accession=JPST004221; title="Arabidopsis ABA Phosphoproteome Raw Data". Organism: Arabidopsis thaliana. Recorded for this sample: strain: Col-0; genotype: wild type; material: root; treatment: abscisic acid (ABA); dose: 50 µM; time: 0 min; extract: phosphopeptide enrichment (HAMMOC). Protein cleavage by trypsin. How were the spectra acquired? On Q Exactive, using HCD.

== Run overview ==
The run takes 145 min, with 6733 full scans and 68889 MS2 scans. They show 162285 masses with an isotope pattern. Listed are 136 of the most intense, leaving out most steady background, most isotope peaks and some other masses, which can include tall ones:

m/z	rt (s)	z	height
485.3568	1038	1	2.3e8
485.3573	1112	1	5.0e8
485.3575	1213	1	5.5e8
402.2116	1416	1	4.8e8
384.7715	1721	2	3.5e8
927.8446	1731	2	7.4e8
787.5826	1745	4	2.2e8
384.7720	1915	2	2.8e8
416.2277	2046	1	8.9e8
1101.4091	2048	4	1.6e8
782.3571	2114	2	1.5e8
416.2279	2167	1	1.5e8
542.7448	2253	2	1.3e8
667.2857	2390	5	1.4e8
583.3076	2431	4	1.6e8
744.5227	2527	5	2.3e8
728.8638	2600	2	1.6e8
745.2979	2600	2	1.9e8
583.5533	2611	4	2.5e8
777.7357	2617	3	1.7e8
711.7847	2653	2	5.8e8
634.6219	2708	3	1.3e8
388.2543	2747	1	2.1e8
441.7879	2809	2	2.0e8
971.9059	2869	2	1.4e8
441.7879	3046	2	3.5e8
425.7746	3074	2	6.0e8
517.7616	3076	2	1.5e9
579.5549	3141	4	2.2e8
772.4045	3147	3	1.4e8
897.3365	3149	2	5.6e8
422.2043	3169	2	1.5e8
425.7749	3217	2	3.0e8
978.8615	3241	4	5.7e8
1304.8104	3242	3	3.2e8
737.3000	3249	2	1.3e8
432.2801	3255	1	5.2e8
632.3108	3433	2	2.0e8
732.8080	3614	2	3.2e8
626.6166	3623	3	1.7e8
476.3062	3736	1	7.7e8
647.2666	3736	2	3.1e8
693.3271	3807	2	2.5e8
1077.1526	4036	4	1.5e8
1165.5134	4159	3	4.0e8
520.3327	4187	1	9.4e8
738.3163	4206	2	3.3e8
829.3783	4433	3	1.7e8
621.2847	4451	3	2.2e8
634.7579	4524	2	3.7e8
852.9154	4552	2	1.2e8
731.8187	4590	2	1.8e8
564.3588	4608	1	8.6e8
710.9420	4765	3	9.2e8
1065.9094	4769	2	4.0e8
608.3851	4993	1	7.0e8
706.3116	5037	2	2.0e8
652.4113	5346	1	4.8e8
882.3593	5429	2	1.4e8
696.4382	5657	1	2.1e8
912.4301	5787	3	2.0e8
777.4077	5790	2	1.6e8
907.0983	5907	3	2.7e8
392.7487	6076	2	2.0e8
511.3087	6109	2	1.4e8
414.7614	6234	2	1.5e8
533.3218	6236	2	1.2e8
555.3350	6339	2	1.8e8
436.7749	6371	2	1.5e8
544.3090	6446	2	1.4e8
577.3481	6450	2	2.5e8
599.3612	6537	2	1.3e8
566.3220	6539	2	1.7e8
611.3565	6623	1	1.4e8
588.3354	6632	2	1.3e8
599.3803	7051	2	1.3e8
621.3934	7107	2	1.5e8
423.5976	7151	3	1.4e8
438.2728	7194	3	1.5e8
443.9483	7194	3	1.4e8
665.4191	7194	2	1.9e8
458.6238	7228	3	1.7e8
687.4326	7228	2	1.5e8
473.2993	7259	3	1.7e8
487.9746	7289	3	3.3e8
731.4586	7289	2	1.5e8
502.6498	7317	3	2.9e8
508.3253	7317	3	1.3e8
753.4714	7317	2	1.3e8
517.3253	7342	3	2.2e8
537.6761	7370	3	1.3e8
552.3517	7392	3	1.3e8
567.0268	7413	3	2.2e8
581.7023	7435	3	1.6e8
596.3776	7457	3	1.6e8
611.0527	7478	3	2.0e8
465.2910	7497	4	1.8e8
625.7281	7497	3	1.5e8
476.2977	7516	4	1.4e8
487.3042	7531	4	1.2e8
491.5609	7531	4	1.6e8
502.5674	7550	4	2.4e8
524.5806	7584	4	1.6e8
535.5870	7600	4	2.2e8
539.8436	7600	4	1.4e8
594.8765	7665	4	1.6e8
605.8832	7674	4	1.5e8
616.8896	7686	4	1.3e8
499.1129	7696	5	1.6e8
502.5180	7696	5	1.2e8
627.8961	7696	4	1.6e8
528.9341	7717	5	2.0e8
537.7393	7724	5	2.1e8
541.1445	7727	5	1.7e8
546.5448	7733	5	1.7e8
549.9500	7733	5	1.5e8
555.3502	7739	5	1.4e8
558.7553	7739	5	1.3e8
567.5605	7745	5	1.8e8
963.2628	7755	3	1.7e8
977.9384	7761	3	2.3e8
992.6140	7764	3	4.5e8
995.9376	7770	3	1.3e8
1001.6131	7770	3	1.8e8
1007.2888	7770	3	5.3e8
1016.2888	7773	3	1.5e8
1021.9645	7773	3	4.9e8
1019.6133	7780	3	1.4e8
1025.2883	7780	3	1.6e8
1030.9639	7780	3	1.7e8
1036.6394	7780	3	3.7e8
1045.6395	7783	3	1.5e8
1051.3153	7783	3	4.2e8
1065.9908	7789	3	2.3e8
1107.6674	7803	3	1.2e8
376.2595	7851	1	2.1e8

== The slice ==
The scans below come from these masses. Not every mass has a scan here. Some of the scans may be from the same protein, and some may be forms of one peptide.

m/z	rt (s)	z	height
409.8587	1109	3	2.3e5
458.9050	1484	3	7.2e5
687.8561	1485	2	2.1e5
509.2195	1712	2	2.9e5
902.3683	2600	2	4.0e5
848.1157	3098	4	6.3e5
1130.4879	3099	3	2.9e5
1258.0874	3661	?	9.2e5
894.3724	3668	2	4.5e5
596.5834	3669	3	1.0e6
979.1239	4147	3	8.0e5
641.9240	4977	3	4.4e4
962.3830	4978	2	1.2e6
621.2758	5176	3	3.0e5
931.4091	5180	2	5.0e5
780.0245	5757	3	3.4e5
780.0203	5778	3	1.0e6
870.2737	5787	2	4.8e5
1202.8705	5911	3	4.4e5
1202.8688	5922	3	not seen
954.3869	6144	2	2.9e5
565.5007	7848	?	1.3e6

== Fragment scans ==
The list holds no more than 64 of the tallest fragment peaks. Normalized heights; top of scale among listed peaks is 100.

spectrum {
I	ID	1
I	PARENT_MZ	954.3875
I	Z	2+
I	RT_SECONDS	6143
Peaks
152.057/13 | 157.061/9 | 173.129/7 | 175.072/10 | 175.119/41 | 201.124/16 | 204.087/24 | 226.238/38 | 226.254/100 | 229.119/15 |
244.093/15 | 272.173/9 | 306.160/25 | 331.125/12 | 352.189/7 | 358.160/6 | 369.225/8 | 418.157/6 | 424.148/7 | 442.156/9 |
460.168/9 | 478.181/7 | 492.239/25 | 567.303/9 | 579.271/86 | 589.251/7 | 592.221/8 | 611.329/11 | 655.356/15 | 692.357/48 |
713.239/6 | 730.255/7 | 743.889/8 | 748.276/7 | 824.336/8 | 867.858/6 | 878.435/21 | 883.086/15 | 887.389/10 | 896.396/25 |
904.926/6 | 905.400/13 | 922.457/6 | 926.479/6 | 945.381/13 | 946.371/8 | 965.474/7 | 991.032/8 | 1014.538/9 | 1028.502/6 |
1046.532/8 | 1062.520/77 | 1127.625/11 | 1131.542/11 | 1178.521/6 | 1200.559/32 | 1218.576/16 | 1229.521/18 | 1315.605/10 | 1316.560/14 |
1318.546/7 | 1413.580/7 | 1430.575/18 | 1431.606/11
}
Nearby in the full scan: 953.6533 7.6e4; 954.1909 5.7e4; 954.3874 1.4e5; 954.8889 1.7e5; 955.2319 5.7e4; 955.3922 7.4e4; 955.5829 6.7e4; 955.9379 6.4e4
ID: SSSSENSS[+79.9663]PSWISWMR, probability 0.99
Identified fragments: 157.061 b2-H2O, 173.129 IS-CO internal, 175.072 b2, 175.119 y1, 201.124 IS internal, 244.093 b3-H2O, 306.160 y2, 331.125 b4-H2O, 418.157 SSEN internal, 460.168 b5-H2O, 478.181 b5, 492.239 y3, 579.271 y4, 592.221 b6, 692.357 y5, 748.276 b8-H3PO4, 878.435 y6, 905.400 prec-H3PO4²⁺, 945.381 prec-H2O²⁺, 965.474 y7, 1062.520 y8, 1131.542 y9-H3PO4, 1218.576 y10-H3PO4, 1229.521 y9, 1316.560 y10, 1318.546 b13-H3PO4, 1413.580 y11-NH3

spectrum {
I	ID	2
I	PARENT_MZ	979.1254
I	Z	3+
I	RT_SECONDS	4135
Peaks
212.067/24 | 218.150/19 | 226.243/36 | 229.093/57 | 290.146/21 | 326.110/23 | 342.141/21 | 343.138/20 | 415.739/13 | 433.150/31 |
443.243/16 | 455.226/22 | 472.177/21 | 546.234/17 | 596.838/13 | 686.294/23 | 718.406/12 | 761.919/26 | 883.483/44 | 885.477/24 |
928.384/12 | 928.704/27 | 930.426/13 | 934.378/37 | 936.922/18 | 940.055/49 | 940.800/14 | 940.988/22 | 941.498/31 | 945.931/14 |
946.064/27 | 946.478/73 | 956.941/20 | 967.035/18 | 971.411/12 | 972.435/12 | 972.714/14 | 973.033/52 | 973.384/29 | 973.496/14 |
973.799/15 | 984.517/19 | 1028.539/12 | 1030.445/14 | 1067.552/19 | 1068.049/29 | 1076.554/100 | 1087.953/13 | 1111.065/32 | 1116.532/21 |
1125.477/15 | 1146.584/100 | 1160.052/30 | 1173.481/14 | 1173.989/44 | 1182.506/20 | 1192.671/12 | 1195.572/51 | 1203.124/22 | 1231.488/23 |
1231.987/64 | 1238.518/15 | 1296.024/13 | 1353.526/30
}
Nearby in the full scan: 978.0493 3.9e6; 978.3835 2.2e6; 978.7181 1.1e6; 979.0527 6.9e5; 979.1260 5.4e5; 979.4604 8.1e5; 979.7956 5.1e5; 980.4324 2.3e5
ID: ASNC[+57.0215]IASPS[+79.9663]SN[+0.9840]GSVSSRPPLPPATTTAAR, probability 0.90
Identified fragments: 433.150 b4, 443.243 y9²⁺, 546.234 b5, 596.838 y12²⁺, 686.294 b7-H2O, 718.406 y14²⁺, 761.919 y15²⁺, 883.483 y18²⁺, 885.477 y9, 940.988 y19²⁺, 941.498 y19²⁺ M+1, 984.517 y20²⁺, 1067.552 y22-H3PO4²⁺, 1068.049 y22-H3PO4²⁺ M+1, 1111.065 y23-H3PO4²⁺, 1116.532 y22²⁺, 1146.584 y24-H3PO4²⁺, 1160.052 y23²⁺, 1192.671 y12, 1195.572 y24²⁺, 1203.124 y25-H3PO4²⁺

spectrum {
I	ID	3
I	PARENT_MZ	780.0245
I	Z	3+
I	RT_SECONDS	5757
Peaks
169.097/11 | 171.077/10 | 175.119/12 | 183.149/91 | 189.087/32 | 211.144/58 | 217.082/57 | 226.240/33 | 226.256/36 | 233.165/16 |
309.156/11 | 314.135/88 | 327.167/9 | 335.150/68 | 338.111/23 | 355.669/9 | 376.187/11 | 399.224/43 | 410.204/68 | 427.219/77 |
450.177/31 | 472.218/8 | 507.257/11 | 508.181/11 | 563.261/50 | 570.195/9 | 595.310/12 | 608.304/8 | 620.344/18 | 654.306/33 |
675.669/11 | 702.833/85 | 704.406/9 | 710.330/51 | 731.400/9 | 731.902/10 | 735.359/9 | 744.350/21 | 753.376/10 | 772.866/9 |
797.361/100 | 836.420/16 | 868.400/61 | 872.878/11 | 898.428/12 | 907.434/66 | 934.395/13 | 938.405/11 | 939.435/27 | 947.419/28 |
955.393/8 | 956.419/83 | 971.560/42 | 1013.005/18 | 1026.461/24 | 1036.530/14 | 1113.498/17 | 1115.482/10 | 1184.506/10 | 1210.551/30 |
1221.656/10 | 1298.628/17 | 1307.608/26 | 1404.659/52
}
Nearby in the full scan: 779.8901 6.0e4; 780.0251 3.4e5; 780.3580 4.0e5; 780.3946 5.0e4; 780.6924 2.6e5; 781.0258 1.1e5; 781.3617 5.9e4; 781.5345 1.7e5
ID: SEPIPASAT[+79.9663]PPPSSAASFLDC[+57.0215]R, probability 0.80; alternatively SEPIPAS[+79.9663]ATPPPSSAASFLDC[+57.0215]R, probability 0.10
Identified fragments, taking the likeliest candidate: 169.097 PA internal, 175.119 y1, 183.149 PI-CO internal, 189.087 a2, 211.144 PI internal, 217.082 b2, 314.135 b3, 327.167 PASA internal, 335.150 y2, 355.669 y5²⁺, 376.187 FLD internal, 399.224 a4, 427.219 b4, 450.177 y3, 508.181 PASAT[+79.9663] internal, 563.261 y4, 595.310 b6, 654.306 y12²⁺, 702.833 y13²⁺, 710.330 y5, 744.350 y14-H3PO4²⁺, 753.376 b8, 797.361 y6, 836.420 b9-H3PO4, 868.400 y7, 907.434 y18-H3PO4²⁺, 934.395 b9, 939.435 y8, 947.419 y18-H2O²⁺, 956.419 y18²⁺, 1026.461 y9, 1113.498 y10, 1210.551 y11, 1307.608 y12, 1404.659 y13

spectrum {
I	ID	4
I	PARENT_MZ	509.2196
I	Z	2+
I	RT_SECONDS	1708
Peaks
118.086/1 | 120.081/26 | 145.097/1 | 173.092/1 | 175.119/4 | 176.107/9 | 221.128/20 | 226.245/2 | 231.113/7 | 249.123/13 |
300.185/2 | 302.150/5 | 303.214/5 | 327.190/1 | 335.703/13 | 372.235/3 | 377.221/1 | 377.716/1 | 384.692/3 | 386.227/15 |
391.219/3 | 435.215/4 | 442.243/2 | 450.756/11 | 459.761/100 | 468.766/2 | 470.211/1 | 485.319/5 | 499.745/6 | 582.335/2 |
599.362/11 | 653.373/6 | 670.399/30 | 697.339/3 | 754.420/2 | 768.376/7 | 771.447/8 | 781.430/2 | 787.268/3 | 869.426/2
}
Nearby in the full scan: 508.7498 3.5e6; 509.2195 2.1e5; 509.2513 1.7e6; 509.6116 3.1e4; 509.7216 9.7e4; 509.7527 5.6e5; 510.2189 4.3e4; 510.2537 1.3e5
ID: KQSS[+79.9663]M[+15.9949]EIV, probability 0.45; alternatively KQS[+79.9663]SM[+15.9949]EIV, probability 0.40
Identified fragments, taking the likeliest candidate: 118.086 y1, 787.268 b6

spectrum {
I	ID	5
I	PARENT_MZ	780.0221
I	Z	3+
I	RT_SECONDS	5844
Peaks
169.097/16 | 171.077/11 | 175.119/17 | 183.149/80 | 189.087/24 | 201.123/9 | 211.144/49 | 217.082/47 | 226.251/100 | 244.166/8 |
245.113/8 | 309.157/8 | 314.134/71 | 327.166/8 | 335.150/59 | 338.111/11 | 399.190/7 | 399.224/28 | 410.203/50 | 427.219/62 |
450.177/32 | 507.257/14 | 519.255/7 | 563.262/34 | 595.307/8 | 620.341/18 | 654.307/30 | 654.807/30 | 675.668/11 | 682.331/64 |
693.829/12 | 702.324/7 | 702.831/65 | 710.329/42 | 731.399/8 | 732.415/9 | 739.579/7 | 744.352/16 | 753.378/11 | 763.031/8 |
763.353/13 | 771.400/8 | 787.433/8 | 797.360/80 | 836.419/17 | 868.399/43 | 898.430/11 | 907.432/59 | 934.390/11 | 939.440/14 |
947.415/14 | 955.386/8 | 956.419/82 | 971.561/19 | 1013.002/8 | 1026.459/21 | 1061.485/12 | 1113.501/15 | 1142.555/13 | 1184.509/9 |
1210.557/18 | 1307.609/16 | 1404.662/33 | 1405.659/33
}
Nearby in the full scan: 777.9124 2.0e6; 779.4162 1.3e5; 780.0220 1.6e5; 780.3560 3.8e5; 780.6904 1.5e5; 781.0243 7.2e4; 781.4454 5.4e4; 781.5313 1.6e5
ID: SEPIPASAT[+79.9663]PPPSSAASFLDC[+57.0215]R, probability 0.95
Identified fragments: 169.097 PA internal, 175.119 y1, 183.149 PI-CO internal, 189.087 a2, 211.144 PI internal, 217.082 b2, 314.134 b3, 327.166 PASA internal, 335.150 y2, 399.224 a4, 427.219 b4, 450.177 y3, 563.262 y4, 595.307 b6, 654.307 y12²⁺, 654.807 y12²⁺ M+1, 693.829 y13-H2O²⁺, 702.831 y13²⁺, 710.329 y5, 744.352 y14-H3PO4²⁺, 753.378 b8, 797.360 y6, 836.419 b9-H3PO4, 868.399 y7, 907.432 y18-H3PO4²⁺, 934.390 b9, 939.440 y8, 947.415 y18-H2O²⁺, 956.419 y18²⁺, 1026.459 y9, 1061.485 y20²⁺, 1113.501 y10, 1210.557 y11, 1307.609 y12, 1404.662 y13, 1405.659 y13 M+1

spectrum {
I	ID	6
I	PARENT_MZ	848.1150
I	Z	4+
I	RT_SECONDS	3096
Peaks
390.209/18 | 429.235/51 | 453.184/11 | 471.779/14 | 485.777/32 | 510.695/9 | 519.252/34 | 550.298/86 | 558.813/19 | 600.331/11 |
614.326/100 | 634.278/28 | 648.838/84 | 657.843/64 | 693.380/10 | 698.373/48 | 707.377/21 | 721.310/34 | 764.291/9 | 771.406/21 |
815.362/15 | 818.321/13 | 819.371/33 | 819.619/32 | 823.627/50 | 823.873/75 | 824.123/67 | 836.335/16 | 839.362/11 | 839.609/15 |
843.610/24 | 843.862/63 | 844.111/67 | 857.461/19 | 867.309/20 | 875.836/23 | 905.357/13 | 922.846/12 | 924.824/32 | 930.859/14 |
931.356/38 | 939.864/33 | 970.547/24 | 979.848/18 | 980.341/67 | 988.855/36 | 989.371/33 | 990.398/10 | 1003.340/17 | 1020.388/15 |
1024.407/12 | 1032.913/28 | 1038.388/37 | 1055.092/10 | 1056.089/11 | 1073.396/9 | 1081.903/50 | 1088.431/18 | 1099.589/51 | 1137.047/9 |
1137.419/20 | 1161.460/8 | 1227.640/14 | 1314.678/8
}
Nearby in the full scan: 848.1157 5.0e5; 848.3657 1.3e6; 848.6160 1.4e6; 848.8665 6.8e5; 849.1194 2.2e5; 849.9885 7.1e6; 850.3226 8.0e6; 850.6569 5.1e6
ID: LLLHHQDLEQSVQDDKEDQDS[+79.9663]DSDETNR, probability 0.99
Identified fragments: 390.209 y3, 429.235 b7²⁺, 453.184 y8-H3PO4²⁺, 485.777 b8²⁺, 510.695 y9-H3PO4²⁺, 519.252 y4, 550.298 b9²⁺, 614.326 b10²⁺, 634.278 y5, 648.838 b11-H2O²⁺, 657.843 b11²⁺, 698.373 b12-H2O²⁺, 707.377 b12²⁺, 721.310 y6, 764.291 y19³⁺, 771.406 b13²⁺, 818.321 y7-H2O, 823.627 prec-H3PO4⁴⁺, 823.873 prec-H3PO4⁴⁺ M+1, 824.123 prec-H3PO4⁴⁺ M+2, 836.335 y7, 843.610 prec-H2O⁴⁺, 843.862 prec-NH3⁴⁺, 844.111 prec-NH3⁴⁺ M+1, 857.461 b7, 867.309 y14²⁺, 875.836 y15-H3PO4²⁺, 905.357 y8-H3PO4, 924.824 y15²⁺, 939.864 y16-H3PO4²⁺, 970.547 b8, 979.848 y16-H2O²⁺, 980.341 y16-NH3²⁺, 988.855 y16²⁺, 1003.340 y8, 1020.388 y9-H3PO4, 1032.913 y18-H3PO4²⁺, 1038.388 y17²⁺, 1055.092 y26³⁺, 1073.396 y18-NH3²⁺, 1081.903 y18²⁺, 1099.589 b9, 1137.419 y19-NH3²⁺, 1161.460 y20-H3PO4²⁺, 1227.640 b10, 1314.678 b11

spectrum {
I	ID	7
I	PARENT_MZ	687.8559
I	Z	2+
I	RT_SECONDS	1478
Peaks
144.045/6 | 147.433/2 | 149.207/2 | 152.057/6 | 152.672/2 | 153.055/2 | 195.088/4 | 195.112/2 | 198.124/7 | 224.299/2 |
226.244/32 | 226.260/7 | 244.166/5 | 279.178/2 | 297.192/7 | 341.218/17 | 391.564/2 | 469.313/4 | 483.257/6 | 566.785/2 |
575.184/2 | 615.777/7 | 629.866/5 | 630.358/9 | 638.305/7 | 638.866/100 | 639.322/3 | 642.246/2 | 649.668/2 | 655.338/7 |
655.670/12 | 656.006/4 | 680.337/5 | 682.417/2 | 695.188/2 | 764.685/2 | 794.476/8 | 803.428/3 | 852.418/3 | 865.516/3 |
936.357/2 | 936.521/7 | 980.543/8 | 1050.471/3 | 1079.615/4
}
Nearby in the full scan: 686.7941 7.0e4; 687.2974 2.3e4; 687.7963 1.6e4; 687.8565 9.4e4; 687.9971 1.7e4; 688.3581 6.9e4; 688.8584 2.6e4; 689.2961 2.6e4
ID: S[+79.9663]KVDAPVEKPPK, probability 0.99
Identified fragments: 195.112 PP internal, 198.124 b2-H3PO4, 244.166 y2, 297.192 b3-H3PO4, 341.218 y3, 469.313 y4, 483.257 b5-H3PO4, 638.866 prec-H3PO4²⁺, 794.476 y7, 865.516 y8, 936.521 b9-H3PO4, 980.543 y9, 1079.615 y10

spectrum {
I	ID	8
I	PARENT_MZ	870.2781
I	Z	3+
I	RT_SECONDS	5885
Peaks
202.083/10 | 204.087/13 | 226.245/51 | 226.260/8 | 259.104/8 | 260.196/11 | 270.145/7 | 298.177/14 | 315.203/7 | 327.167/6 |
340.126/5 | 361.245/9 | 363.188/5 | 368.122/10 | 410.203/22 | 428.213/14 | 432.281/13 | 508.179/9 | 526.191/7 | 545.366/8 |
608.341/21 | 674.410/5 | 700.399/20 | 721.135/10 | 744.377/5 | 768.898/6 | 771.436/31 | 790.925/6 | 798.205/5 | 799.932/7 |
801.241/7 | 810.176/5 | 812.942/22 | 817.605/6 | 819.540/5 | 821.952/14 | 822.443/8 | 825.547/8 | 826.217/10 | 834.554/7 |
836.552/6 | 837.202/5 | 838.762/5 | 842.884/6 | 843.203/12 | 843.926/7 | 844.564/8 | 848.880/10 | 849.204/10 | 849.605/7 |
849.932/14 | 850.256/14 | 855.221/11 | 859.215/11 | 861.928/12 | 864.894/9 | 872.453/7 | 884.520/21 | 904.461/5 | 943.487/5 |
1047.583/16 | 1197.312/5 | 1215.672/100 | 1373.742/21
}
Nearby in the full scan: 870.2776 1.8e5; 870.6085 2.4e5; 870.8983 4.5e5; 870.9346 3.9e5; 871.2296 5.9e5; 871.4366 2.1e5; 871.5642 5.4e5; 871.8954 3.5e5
ID: not identified

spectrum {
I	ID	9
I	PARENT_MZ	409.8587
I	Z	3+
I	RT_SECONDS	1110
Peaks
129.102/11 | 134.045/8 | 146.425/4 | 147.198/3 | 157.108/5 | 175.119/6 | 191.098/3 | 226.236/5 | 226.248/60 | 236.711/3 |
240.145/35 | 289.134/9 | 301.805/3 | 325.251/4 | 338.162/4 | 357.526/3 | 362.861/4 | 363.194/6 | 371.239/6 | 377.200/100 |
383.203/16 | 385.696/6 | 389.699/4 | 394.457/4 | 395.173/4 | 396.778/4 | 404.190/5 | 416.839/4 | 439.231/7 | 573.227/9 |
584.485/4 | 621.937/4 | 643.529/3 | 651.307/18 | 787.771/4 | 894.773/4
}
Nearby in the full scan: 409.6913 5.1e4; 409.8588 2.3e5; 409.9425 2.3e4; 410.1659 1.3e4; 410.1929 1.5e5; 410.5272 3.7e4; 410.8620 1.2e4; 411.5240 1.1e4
ID: RRPS[+79.9663]PDYTR, probability 0.35
Identified fragments: 157.108 b2²⁺, 175.119 y1, 240.145 b4-H3PO4²⁺, 289.134 b4²⁺, 377.200 prec-H3PO4³⁺, 395.173 b6²⁺, 439.231 y3, 651.307 y5

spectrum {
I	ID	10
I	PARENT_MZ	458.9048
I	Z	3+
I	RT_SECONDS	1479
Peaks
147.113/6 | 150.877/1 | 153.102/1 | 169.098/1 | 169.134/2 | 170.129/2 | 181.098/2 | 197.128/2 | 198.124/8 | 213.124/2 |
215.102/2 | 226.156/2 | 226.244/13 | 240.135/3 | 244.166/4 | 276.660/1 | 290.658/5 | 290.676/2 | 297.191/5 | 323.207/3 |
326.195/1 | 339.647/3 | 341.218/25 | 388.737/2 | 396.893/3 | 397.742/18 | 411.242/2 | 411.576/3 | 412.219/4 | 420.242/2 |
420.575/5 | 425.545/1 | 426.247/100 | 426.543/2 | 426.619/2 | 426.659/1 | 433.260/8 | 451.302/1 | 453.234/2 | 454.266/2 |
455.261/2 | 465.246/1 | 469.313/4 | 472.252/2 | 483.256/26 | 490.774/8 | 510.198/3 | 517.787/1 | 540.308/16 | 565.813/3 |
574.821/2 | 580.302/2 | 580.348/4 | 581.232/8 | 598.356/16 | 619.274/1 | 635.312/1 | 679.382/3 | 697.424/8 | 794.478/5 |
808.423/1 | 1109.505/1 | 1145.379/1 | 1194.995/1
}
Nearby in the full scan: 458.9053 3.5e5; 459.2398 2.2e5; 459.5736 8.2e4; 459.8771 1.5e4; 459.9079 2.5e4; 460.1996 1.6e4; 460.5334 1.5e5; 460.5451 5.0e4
Same neutral mass as scan 7, at another charge and at about the same time. The peaks in common include that scan's y2, y3, y4 and y7.
ID: S[+79.9663]KVDAPVEKPPK, probability 0.99
Identified fragments: 147.113 y1, 169.098 AP internal, 169.134 PV-CO internal, 197.128 PV internal, 198.124 b2-H3PO4, 215.102 VD internal, 226.156 y2-H2O, 244.166 y2, 290.658 b6-H3PO4²⁺, 290.676 y5-H2O²⁺, 297.191 b3-H3PO4, 323.207 y3-H2O, 339.647 b6²⁺, 341.218 y3, 388.737 y7-H2O²⁺, 397.742 y7²⁺, 412.219 b4-H3PO4, 426.247 prec-H3PO4³⁺, 433.260 y8²⁺, 451.302 y4-H2O, 453.234 prec-NH3³⁺, 454.266 PVEK internal, 469.313 y4, 483.256 b5-H3PO4, 490.774 y9²⁺, 510.198 b4, 540.308 y10²⁺, 565.813 b11-H3PO4²⁺, 580.348 y5-H2O, 581.232 b5, 598.356 y5, 679.382 b7-H3PO4, 697.424 y6, 794.478 y7, 808.423 b8-H3PO4

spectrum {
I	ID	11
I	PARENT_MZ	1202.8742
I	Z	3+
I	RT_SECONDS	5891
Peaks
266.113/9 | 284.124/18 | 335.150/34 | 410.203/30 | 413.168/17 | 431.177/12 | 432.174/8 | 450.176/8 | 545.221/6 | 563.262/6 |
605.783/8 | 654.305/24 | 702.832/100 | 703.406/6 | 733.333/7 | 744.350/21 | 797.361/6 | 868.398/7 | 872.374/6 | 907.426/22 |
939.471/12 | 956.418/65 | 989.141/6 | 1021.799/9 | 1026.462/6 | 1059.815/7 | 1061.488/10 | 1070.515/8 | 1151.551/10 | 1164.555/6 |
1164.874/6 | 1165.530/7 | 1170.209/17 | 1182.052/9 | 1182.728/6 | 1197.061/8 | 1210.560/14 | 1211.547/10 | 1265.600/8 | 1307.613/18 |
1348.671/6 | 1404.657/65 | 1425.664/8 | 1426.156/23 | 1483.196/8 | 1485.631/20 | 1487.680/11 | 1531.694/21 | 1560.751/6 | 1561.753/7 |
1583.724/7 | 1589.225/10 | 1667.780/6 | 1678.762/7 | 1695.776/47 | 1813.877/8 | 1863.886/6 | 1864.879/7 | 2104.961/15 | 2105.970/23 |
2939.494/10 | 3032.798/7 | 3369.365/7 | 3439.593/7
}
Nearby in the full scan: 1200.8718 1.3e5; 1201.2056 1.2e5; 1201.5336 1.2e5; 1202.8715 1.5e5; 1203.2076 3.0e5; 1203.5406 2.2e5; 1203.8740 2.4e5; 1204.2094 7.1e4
Relative to scan 5, this peptide measures about 1268.56 Da heavier. Recurring here: that scan's y9, y11, y12, y12²⁺, y13, y13²⁺, y18²⁺ and y20²⁺. Moved by the same mass: that scan's b2 to 1485.631 (b14 here), b4 to 1695.776 (b16 here).
ID: [+42.0106]-ASTENPDPETGKSEPIPASAT[+79.9663]PPPSSAASFLDC[+57.0215]R, probability 0.90; alternatively [+42.0106]-ASTENPDPETGKSEPIPAS[+79.9663]ATPPPSSAASFLDC[+57.0215]R, probability 0.05
Identified fragments, taking the likeliest candidate: 284.124 b3-H2O, 335.150 y2, 413.168 b4-H2O, 431.177 b4, 432.174 STEN internal, 450.176 y3, 545.221 b5, 563.262 y4, 605.783 y11²⁺, 654.305 y12²⁺, 702.832 y13²⁺, 744.350 y14-H3PO4²⁺, 797.361 y6, 868.398 y7, 872.374 y16²⁺, 907.426 y18-H3PO4²⁺, 956.418 y18²⁺, 1026.462 y9, 1061.488 y20²⁺, 1170.209 prec-H3PO4³⁺, 1210.560 y11, 1307.613 y12, 1404.657 y13, 1425.664 y27²⁺, 1426.156 y27²⁺ M+1, 1485.631 b14, 1531.694 y29²⁺, 1667.780 a16, 1695.776 b16, 2104.961 b21-H3PO4, 2105.970 b21-H3PO4 M+1

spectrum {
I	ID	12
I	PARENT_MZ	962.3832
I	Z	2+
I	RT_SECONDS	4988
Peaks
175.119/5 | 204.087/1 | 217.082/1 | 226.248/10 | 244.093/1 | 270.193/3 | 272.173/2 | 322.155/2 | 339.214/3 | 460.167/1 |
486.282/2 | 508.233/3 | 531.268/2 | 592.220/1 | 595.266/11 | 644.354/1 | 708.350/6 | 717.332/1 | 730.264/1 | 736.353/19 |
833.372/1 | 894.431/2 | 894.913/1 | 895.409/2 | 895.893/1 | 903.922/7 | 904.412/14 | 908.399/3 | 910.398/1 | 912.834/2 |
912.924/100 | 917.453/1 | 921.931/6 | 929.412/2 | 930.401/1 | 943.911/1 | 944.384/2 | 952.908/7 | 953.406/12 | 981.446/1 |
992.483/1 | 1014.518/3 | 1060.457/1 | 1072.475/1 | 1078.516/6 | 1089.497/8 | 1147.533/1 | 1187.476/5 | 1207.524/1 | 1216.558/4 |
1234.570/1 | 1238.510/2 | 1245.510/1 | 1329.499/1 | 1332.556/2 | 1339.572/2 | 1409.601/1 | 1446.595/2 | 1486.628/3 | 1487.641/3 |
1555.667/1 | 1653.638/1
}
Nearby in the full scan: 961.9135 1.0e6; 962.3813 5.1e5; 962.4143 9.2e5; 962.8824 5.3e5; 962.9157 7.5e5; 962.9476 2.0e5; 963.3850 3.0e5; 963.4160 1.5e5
Against scan 1, the neutral mass is about 15.99 Da heavier. Shared peaks include that scan's b6 and y1. Shifted by that mass: scan 1's y2 to 322.155, y3 to 508.233, y4 to 595.266, y5 to 708.350, y6 to 894.431.
ID: SSSSENSS[+79.9663]PSWISWM[+15.9949]R, probability 0.98
Identified fragments: 175.119 y1, 244.093 b3-H2O, 322.155 y2, 460.167 b5-H2O, 508.233 y3, 531.268 y4-CH4SO, 592.220 b6, 595.266 y4, 644.354 y5-CH4SO, 708.350 y5, 894.431 y6, 1014.518 y8-CH4SO, 1078.516 y8, 1147.533 y9-H3PO4, 1234.570 y10-H3PO4, 1245.510 y9, 1329.499 b12, 1332.556 y10, 1446.595 y11

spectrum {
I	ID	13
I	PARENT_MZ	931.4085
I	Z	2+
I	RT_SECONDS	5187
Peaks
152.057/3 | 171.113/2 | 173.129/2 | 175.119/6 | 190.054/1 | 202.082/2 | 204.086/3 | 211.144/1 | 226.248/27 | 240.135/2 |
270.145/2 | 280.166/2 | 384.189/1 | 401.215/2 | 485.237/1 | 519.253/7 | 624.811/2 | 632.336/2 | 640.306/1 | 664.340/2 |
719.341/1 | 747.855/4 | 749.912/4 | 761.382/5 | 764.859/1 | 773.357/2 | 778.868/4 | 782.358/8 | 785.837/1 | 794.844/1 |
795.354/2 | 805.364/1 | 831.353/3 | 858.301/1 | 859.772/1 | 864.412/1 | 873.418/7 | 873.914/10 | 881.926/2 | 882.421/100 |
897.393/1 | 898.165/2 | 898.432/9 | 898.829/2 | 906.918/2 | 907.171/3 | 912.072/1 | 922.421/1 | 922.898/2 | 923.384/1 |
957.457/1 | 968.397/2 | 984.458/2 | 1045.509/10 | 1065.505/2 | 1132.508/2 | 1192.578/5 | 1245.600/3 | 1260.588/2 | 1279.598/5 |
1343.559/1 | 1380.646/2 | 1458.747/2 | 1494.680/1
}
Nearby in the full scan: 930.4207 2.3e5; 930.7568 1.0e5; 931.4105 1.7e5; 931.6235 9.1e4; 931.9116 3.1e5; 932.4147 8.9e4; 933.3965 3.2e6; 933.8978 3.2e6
ID: SIS[+79.9663]NTSFFHEISQER, probability 0.98
Identified fragments: 173.129 a2, 175.119 y1, 270.145 b3-H3PO4, 384.189 b4-H3PO4, 485.237 b5-H3PO4, 519.253 y4, 632.336 y5, 640.306 y10²⁺, 719.341 b7-H3PO4, 747.855 y12²⁺, 761.382 y6, 782.358 y13-H3PO4²⁺, 795.354 b14-H3PO4²⁺, 831.353 y13²⁺, 882.421 prec-H3PO4²⁺, 898.432 y7, 922.421 prec-H2O²⁺, 922.898 prec-NH3²⁺, 1045.509 y8, 1132.508 b10-H3PO4, 1192.578 y9, 1245.600 b11-H3PO4, 1279.598 y10, 1343.559 b11, 1380.646 y11, 1494.680 y12

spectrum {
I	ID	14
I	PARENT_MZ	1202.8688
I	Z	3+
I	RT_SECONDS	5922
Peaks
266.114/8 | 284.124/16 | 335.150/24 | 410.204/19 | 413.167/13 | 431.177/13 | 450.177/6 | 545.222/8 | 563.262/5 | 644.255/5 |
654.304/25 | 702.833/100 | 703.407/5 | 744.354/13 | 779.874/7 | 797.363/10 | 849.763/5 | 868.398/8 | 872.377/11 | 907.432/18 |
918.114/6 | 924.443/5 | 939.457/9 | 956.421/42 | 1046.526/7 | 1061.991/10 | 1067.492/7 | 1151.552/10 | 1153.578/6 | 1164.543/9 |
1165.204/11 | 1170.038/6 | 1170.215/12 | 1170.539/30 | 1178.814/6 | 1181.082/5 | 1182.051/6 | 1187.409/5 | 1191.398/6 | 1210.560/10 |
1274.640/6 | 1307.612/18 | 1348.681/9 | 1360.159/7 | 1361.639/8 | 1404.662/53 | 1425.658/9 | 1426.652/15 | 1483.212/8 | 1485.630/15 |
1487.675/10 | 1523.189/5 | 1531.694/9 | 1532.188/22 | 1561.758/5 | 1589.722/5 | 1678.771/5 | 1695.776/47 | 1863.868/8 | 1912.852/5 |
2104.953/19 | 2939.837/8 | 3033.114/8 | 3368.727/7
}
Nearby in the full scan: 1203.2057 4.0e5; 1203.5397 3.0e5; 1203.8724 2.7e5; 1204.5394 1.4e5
The same precursor as scan 11. The peaks in common include scan 11's y12, y12²⁺, y13, y13²⁺, y16²⁺, y18²⁺, y27²⁺ and y29²⁺.
ID: [+42.0106]-ASTENPDPETGKSEPIPASAT[+79.9663]PPPSSAASFLDC[+57.0215]R, probability 0.85
Identified fragments: 284.124 b3-H2O, 335.150 y2, 413.167 b4-H2O, 431.177 b4, 450.177 y3, 545.222 b5, 563.262 y4, 654.304 y12²⁺, 702.833 y13²⁺, 744.354 y14-H3PO4²⁺, 779.874 y15-H3PO4²⁺, 797.363 y6, 868.398 y7, 872.377 y16²⁺, 907.432 y18-H3PO4²⁺, 956.421 y18²⁺, 1170.215 prec-H3PO4³⁺, 1170.539 prec-H3PO4³⁺ M+1, 1210.560 y11, 1307.612 y12, 1404.662 y13, 1425.658 y27²⁺, 1485.630 b14, 1523.189 y29-NH3²⁺, 1531.694 y29²⁺, 1532.188 y29²⁺ M+1, 1695.776 b16, 1863.868 b18, 2104.953 b21-H3PO4

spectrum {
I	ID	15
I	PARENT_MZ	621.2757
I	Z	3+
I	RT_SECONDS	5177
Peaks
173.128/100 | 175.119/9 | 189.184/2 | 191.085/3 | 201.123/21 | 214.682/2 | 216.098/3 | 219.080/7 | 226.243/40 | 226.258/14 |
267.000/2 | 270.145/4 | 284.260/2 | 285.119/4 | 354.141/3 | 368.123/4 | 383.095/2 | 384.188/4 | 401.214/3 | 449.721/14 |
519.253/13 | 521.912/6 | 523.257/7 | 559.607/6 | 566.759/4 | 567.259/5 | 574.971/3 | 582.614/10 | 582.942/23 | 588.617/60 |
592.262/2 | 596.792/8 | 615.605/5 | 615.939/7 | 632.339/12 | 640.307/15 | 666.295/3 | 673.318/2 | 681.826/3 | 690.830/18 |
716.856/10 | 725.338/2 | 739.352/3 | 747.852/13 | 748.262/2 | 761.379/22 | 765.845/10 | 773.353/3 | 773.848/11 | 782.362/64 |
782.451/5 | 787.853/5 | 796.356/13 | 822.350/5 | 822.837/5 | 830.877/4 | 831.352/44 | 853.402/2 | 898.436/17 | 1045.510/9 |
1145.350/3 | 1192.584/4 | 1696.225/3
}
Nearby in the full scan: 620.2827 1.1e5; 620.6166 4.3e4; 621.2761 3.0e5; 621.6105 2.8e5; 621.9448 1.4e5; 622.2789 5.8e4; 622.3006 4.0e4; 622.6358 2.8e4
Same neutral mass as scan 13, at another charge and at about the same time. Recurring here: scan 13's y5, y6, y7, y8, y9, y10²⁺, y12²⁺ and y13²⁺.
ID: SIS[+79.9663]NTSFFHEISQER, probability 0.99
Identified fragments: 173.128 a2, 175.119 y1, 201.123 b2, 216.098 NT internal, 270.145 b3-H3PO4, 368.123 b3, 383.095 S[+79.9663]NT internal, 384.188 b4-H3PO4, 449.721 y7²⁺, 519.253 y4, 523.257 y8²⁺, 566.759 b10-H3PO4²⁺, 567.259 b10-H3PO4²⁺ M+1, 588.617 prec-H3PO4³⁺, 592.262 y14³⁺, 596.792 y9²⁺, 615.605 prec-NH3³⁺, 615.939 prec-NH3³⁺ M+1, 632.339 y5, 640.307 y10²⁺, 681.826 y11-H2O²⁺, 690.830 y11²⁺, 747.852 y12²⁺, 761.379 y6, 782.362 y13-H3PO4²⁺, 822.350 y13-H2O²⁺, 822.837 y13-NH3²⁺, 831.352 y13²⁺, 898.436 y7, 1045.510 y8, 1192.584 y9

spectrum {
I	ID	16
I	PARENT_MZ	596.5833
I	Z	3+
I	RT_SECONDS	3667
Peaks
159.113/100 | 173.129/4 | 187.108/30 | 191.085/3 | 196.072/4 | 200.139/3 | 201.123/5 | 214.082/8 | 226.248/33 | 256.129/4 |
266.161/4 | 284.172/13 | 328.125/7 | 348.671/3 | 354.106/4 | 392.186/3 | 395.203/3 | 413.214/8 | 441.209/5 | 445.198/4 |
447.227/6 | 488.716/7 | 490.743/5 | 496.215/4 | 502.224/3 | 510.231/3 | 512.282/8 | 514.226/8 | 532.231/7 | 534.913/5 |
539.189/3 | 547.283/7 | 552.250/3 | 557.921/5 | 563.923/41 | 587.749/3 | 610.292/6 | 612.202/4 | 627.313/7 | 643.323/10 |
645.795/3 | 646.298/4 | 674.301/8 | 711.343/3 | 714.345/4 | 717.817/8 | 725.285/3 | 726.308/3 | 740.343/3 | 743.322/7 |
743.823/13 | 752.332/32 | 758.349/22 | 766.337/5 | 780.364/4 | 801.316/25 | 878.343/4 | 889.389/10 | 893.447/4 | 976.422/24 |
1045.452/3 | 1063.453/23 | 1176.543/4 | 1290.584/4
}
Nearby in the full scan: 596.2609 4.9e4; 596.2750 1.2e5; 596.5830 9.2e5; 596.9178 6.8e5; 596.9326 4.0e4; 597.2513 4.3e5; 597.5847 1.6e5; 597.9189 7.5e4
ID: SVS[+79.9663]SGNLSSMDMVEHK, probability 0.98
Identified fragments: 159.113 a2, 173.129 LS-CO internal, 187.108 b2, 201.123 LS internal, 256.129 b3-H3PO4, 266.161 y2-H2O, 284.172 y2, 354.106 b3, 395.203 y3-H2O, 413.214 y3, 445.198 y7²⁺, 488.716 y8²⁺, 512.282 y4, 514.226 b6-H3PO4, 532.231 y9²⁺, 563.923 prec-H3PO4³⁺, 612.202 b6, 627.313 b7-H3PO4, 643.323 y5, 645.795 y11²⁺, 646.298 y11²⁺ M+1, 674.301 y12²⁺, 714.345 b8-H3PO4, 717.817 y13²⁺, 725.285 b7, 740.343 y6-H2O, 752.332 y14-H3PO4²⁺, 758.349 y6, 801.316 y14²⁺, 889.389 y7, 976.422 y8, 1045.452 y9-H2O, 1063.453 y9, 1176.543 y10, 1290.584 y11

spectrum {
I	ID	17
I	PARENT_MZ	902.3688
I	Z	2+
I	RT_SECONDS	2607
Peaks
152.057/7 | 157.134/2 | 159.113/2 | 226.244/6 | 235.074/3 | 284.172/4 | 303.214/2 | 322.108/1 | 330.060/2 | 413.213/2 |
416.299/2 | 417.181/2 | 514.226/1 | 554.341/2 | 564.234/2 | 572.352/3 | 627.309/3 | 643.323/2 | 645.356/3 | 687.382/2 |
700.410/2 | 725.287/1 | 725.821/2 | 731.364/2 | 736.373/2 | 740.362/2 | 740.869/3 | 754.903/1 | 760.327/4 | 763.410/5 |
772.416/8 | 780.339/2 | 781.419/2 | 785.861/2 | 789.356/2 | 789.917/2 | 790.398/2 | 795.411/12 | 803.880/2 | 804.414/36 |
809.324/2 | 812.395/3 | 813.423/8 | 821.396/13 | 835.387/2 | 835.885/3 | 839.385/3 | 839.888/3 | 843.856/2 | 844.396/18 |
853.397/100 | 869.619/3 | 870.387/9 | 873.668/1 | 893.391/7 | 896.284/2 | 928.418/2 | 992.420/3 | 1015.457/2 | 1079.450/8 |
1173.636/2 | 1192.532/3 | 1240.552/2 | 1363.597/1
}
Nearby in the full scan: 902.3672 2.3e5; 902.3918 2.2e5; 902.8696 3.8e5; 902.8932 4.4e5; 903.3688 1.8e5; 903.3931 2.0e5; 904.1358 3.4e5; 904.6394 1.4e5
Against scan 16, this peptide measures about 15.99 Da heavier. Shared peaks include that scan's b7, y2, y3 and y5. Shifted by that mass, divided by the ion's charge: scan 16's y8 to 992.420, y9 to 1079.450, y10 to 1192.532, y13²⁺ to 725.821, y14²⁺ to 809.324.
ID: SVS[+79.9663]SGNLSSM[+15.9949]DMVEHK, probability 0.75; alternatively SVSS[+79.9663]GNLSSM[+15.9949]DMVEHK, probability 0.05; alternatively S[+79.9663]VSSGNLSSM[+15.9949]DMVEHK, probability 0.05
Identified fragments, taking the likeliest candidate: 159.113 a2, 284.172 y2, 413.213 y3, 514.226 b6-H3PO4, 627.309 b7-H3PO4, 643.323 y5, 725.287 b7, 725.821 y13²⁺, 760.327 y14-H3PO4²⁺, 809.324 y14²⁺, 928.418 y8-CH4SO, 992.420 y8, 1015.457 y9-CH4SO, 1079.450 y9, 1192.532 y10, 1363.597 y12

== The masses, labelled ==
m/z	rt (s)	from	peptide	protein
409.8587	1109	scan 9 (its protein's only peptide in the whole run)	RRPS[+79.9663]PDYTR (only a guess)	RS31A, if the peptide is right (rests on one peptide)
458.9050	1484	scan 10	S[+79.9663]KVDAPVEKPPK	RPL6B (or a close relative)
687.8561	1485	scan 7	S[+79.9663]KVDAPVEKPPK	RPL6B (or a close relative)
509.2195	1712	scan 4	KQSS[+79.9663]M[+15.9949]EIV (site uncertain)	PIRL4
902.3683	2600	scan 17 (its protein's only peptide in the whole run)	SVS[+79.9663]SGNLSSM[+15.9949]DMVEHK (site uncertain)	CCT motif family protein (Q9SUE8) (rests on one peptide)
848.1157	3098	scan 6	LLLHHQDLEQSVQDDKEDQDS[+79.9663]DSDETNR	TPK5
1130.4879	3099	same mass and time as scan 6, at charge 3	LLLHHQDLEQSVQDDKEDQDS[+79.9663]DSDETNR	TPK5
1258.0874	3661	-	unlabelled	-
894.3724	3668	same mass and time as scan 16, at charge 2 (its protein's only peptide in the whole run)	SVS[+79.9663]SGNLSSMDMVEHK	CCT motif family protein (Q9SUE8) (rests on one peptide)
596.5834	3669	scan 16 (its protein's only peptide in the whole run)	SVS[+79.9663]SGNLSSMDMVEHK	CCT motif family protein (Q9SUE8) (rests on one peptide)
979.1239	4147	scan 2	ASNC[+57.0215]IASPS[+79.9663]SN[+0.9840]GSVSSRPPLPPATTTAAR	PIRL4
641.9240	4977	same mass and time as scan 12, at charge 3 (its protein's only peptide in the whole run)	SSSSENSS[+79.9663]PSWISWM[+15.9949]R	hypothetical protein (A0A384KM82) (rests on one peptide)
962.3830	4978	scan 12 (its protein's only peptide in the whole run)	SSSSENSS[+79.9663]PSWISWM[+15.9949]R	hypothetical protein (A0A384KM82) (rests on one peptide)
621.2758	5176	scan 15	SIS[+79.9663]NTSFFHEISQER	TPK5
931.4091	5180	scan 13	SIS[+79.9663]NTSFFHEISQER	TPK5
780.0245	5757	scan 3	SEPIPASAT[+79.9663]PPPSSAASFLDC[+57.0215]R (site uncertain)	At3g06390
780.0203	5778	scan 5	SEPIPASAT[+79.9663]PPPSSAASFLDC[+57.0215]R	At3g06390
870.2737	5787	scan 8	unlabelled	-
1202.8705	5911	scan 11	[+42.0106]-ASTENPDPETGKSEPIPASAT[+79.9663]PPPSSAASFLDC[+57.0215]R (site uncertain)	At3g06390
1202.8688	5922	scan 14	[+42.0106]-ASTENPDPETGKSEPIPASAT[+79.9663]PPPSSAASFLDC[+57.0215]R	At3g06390
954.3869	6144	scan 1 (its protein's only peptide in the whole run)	SSSSENSS[+79.9663]PSWISWMR	hypothetical protein (A0A384KM82) (rests on one peptide)
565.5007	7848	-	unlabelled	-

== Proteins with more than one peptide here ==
- Scans 2 and 4: 2 peptides of Plant intracellular Ras-group-related LRR protein 4 (PIRL4, Q9SVW8). These scans cover residues 113-141 and 542-549 of its 549 residues.
- Scans 3, 5, 11 and 14: 2 peptides of CASP-like protein 1D2 (At3g06390, Q9SQU2). These scans cover residues 2-35 of its 199 residues.
- Scans 6, 13 and 15: 2 peptides of Two-pore potassium channel 5 (TPK5, Q9S6Z8). These scans cover residues 34-76 of its 408 residues.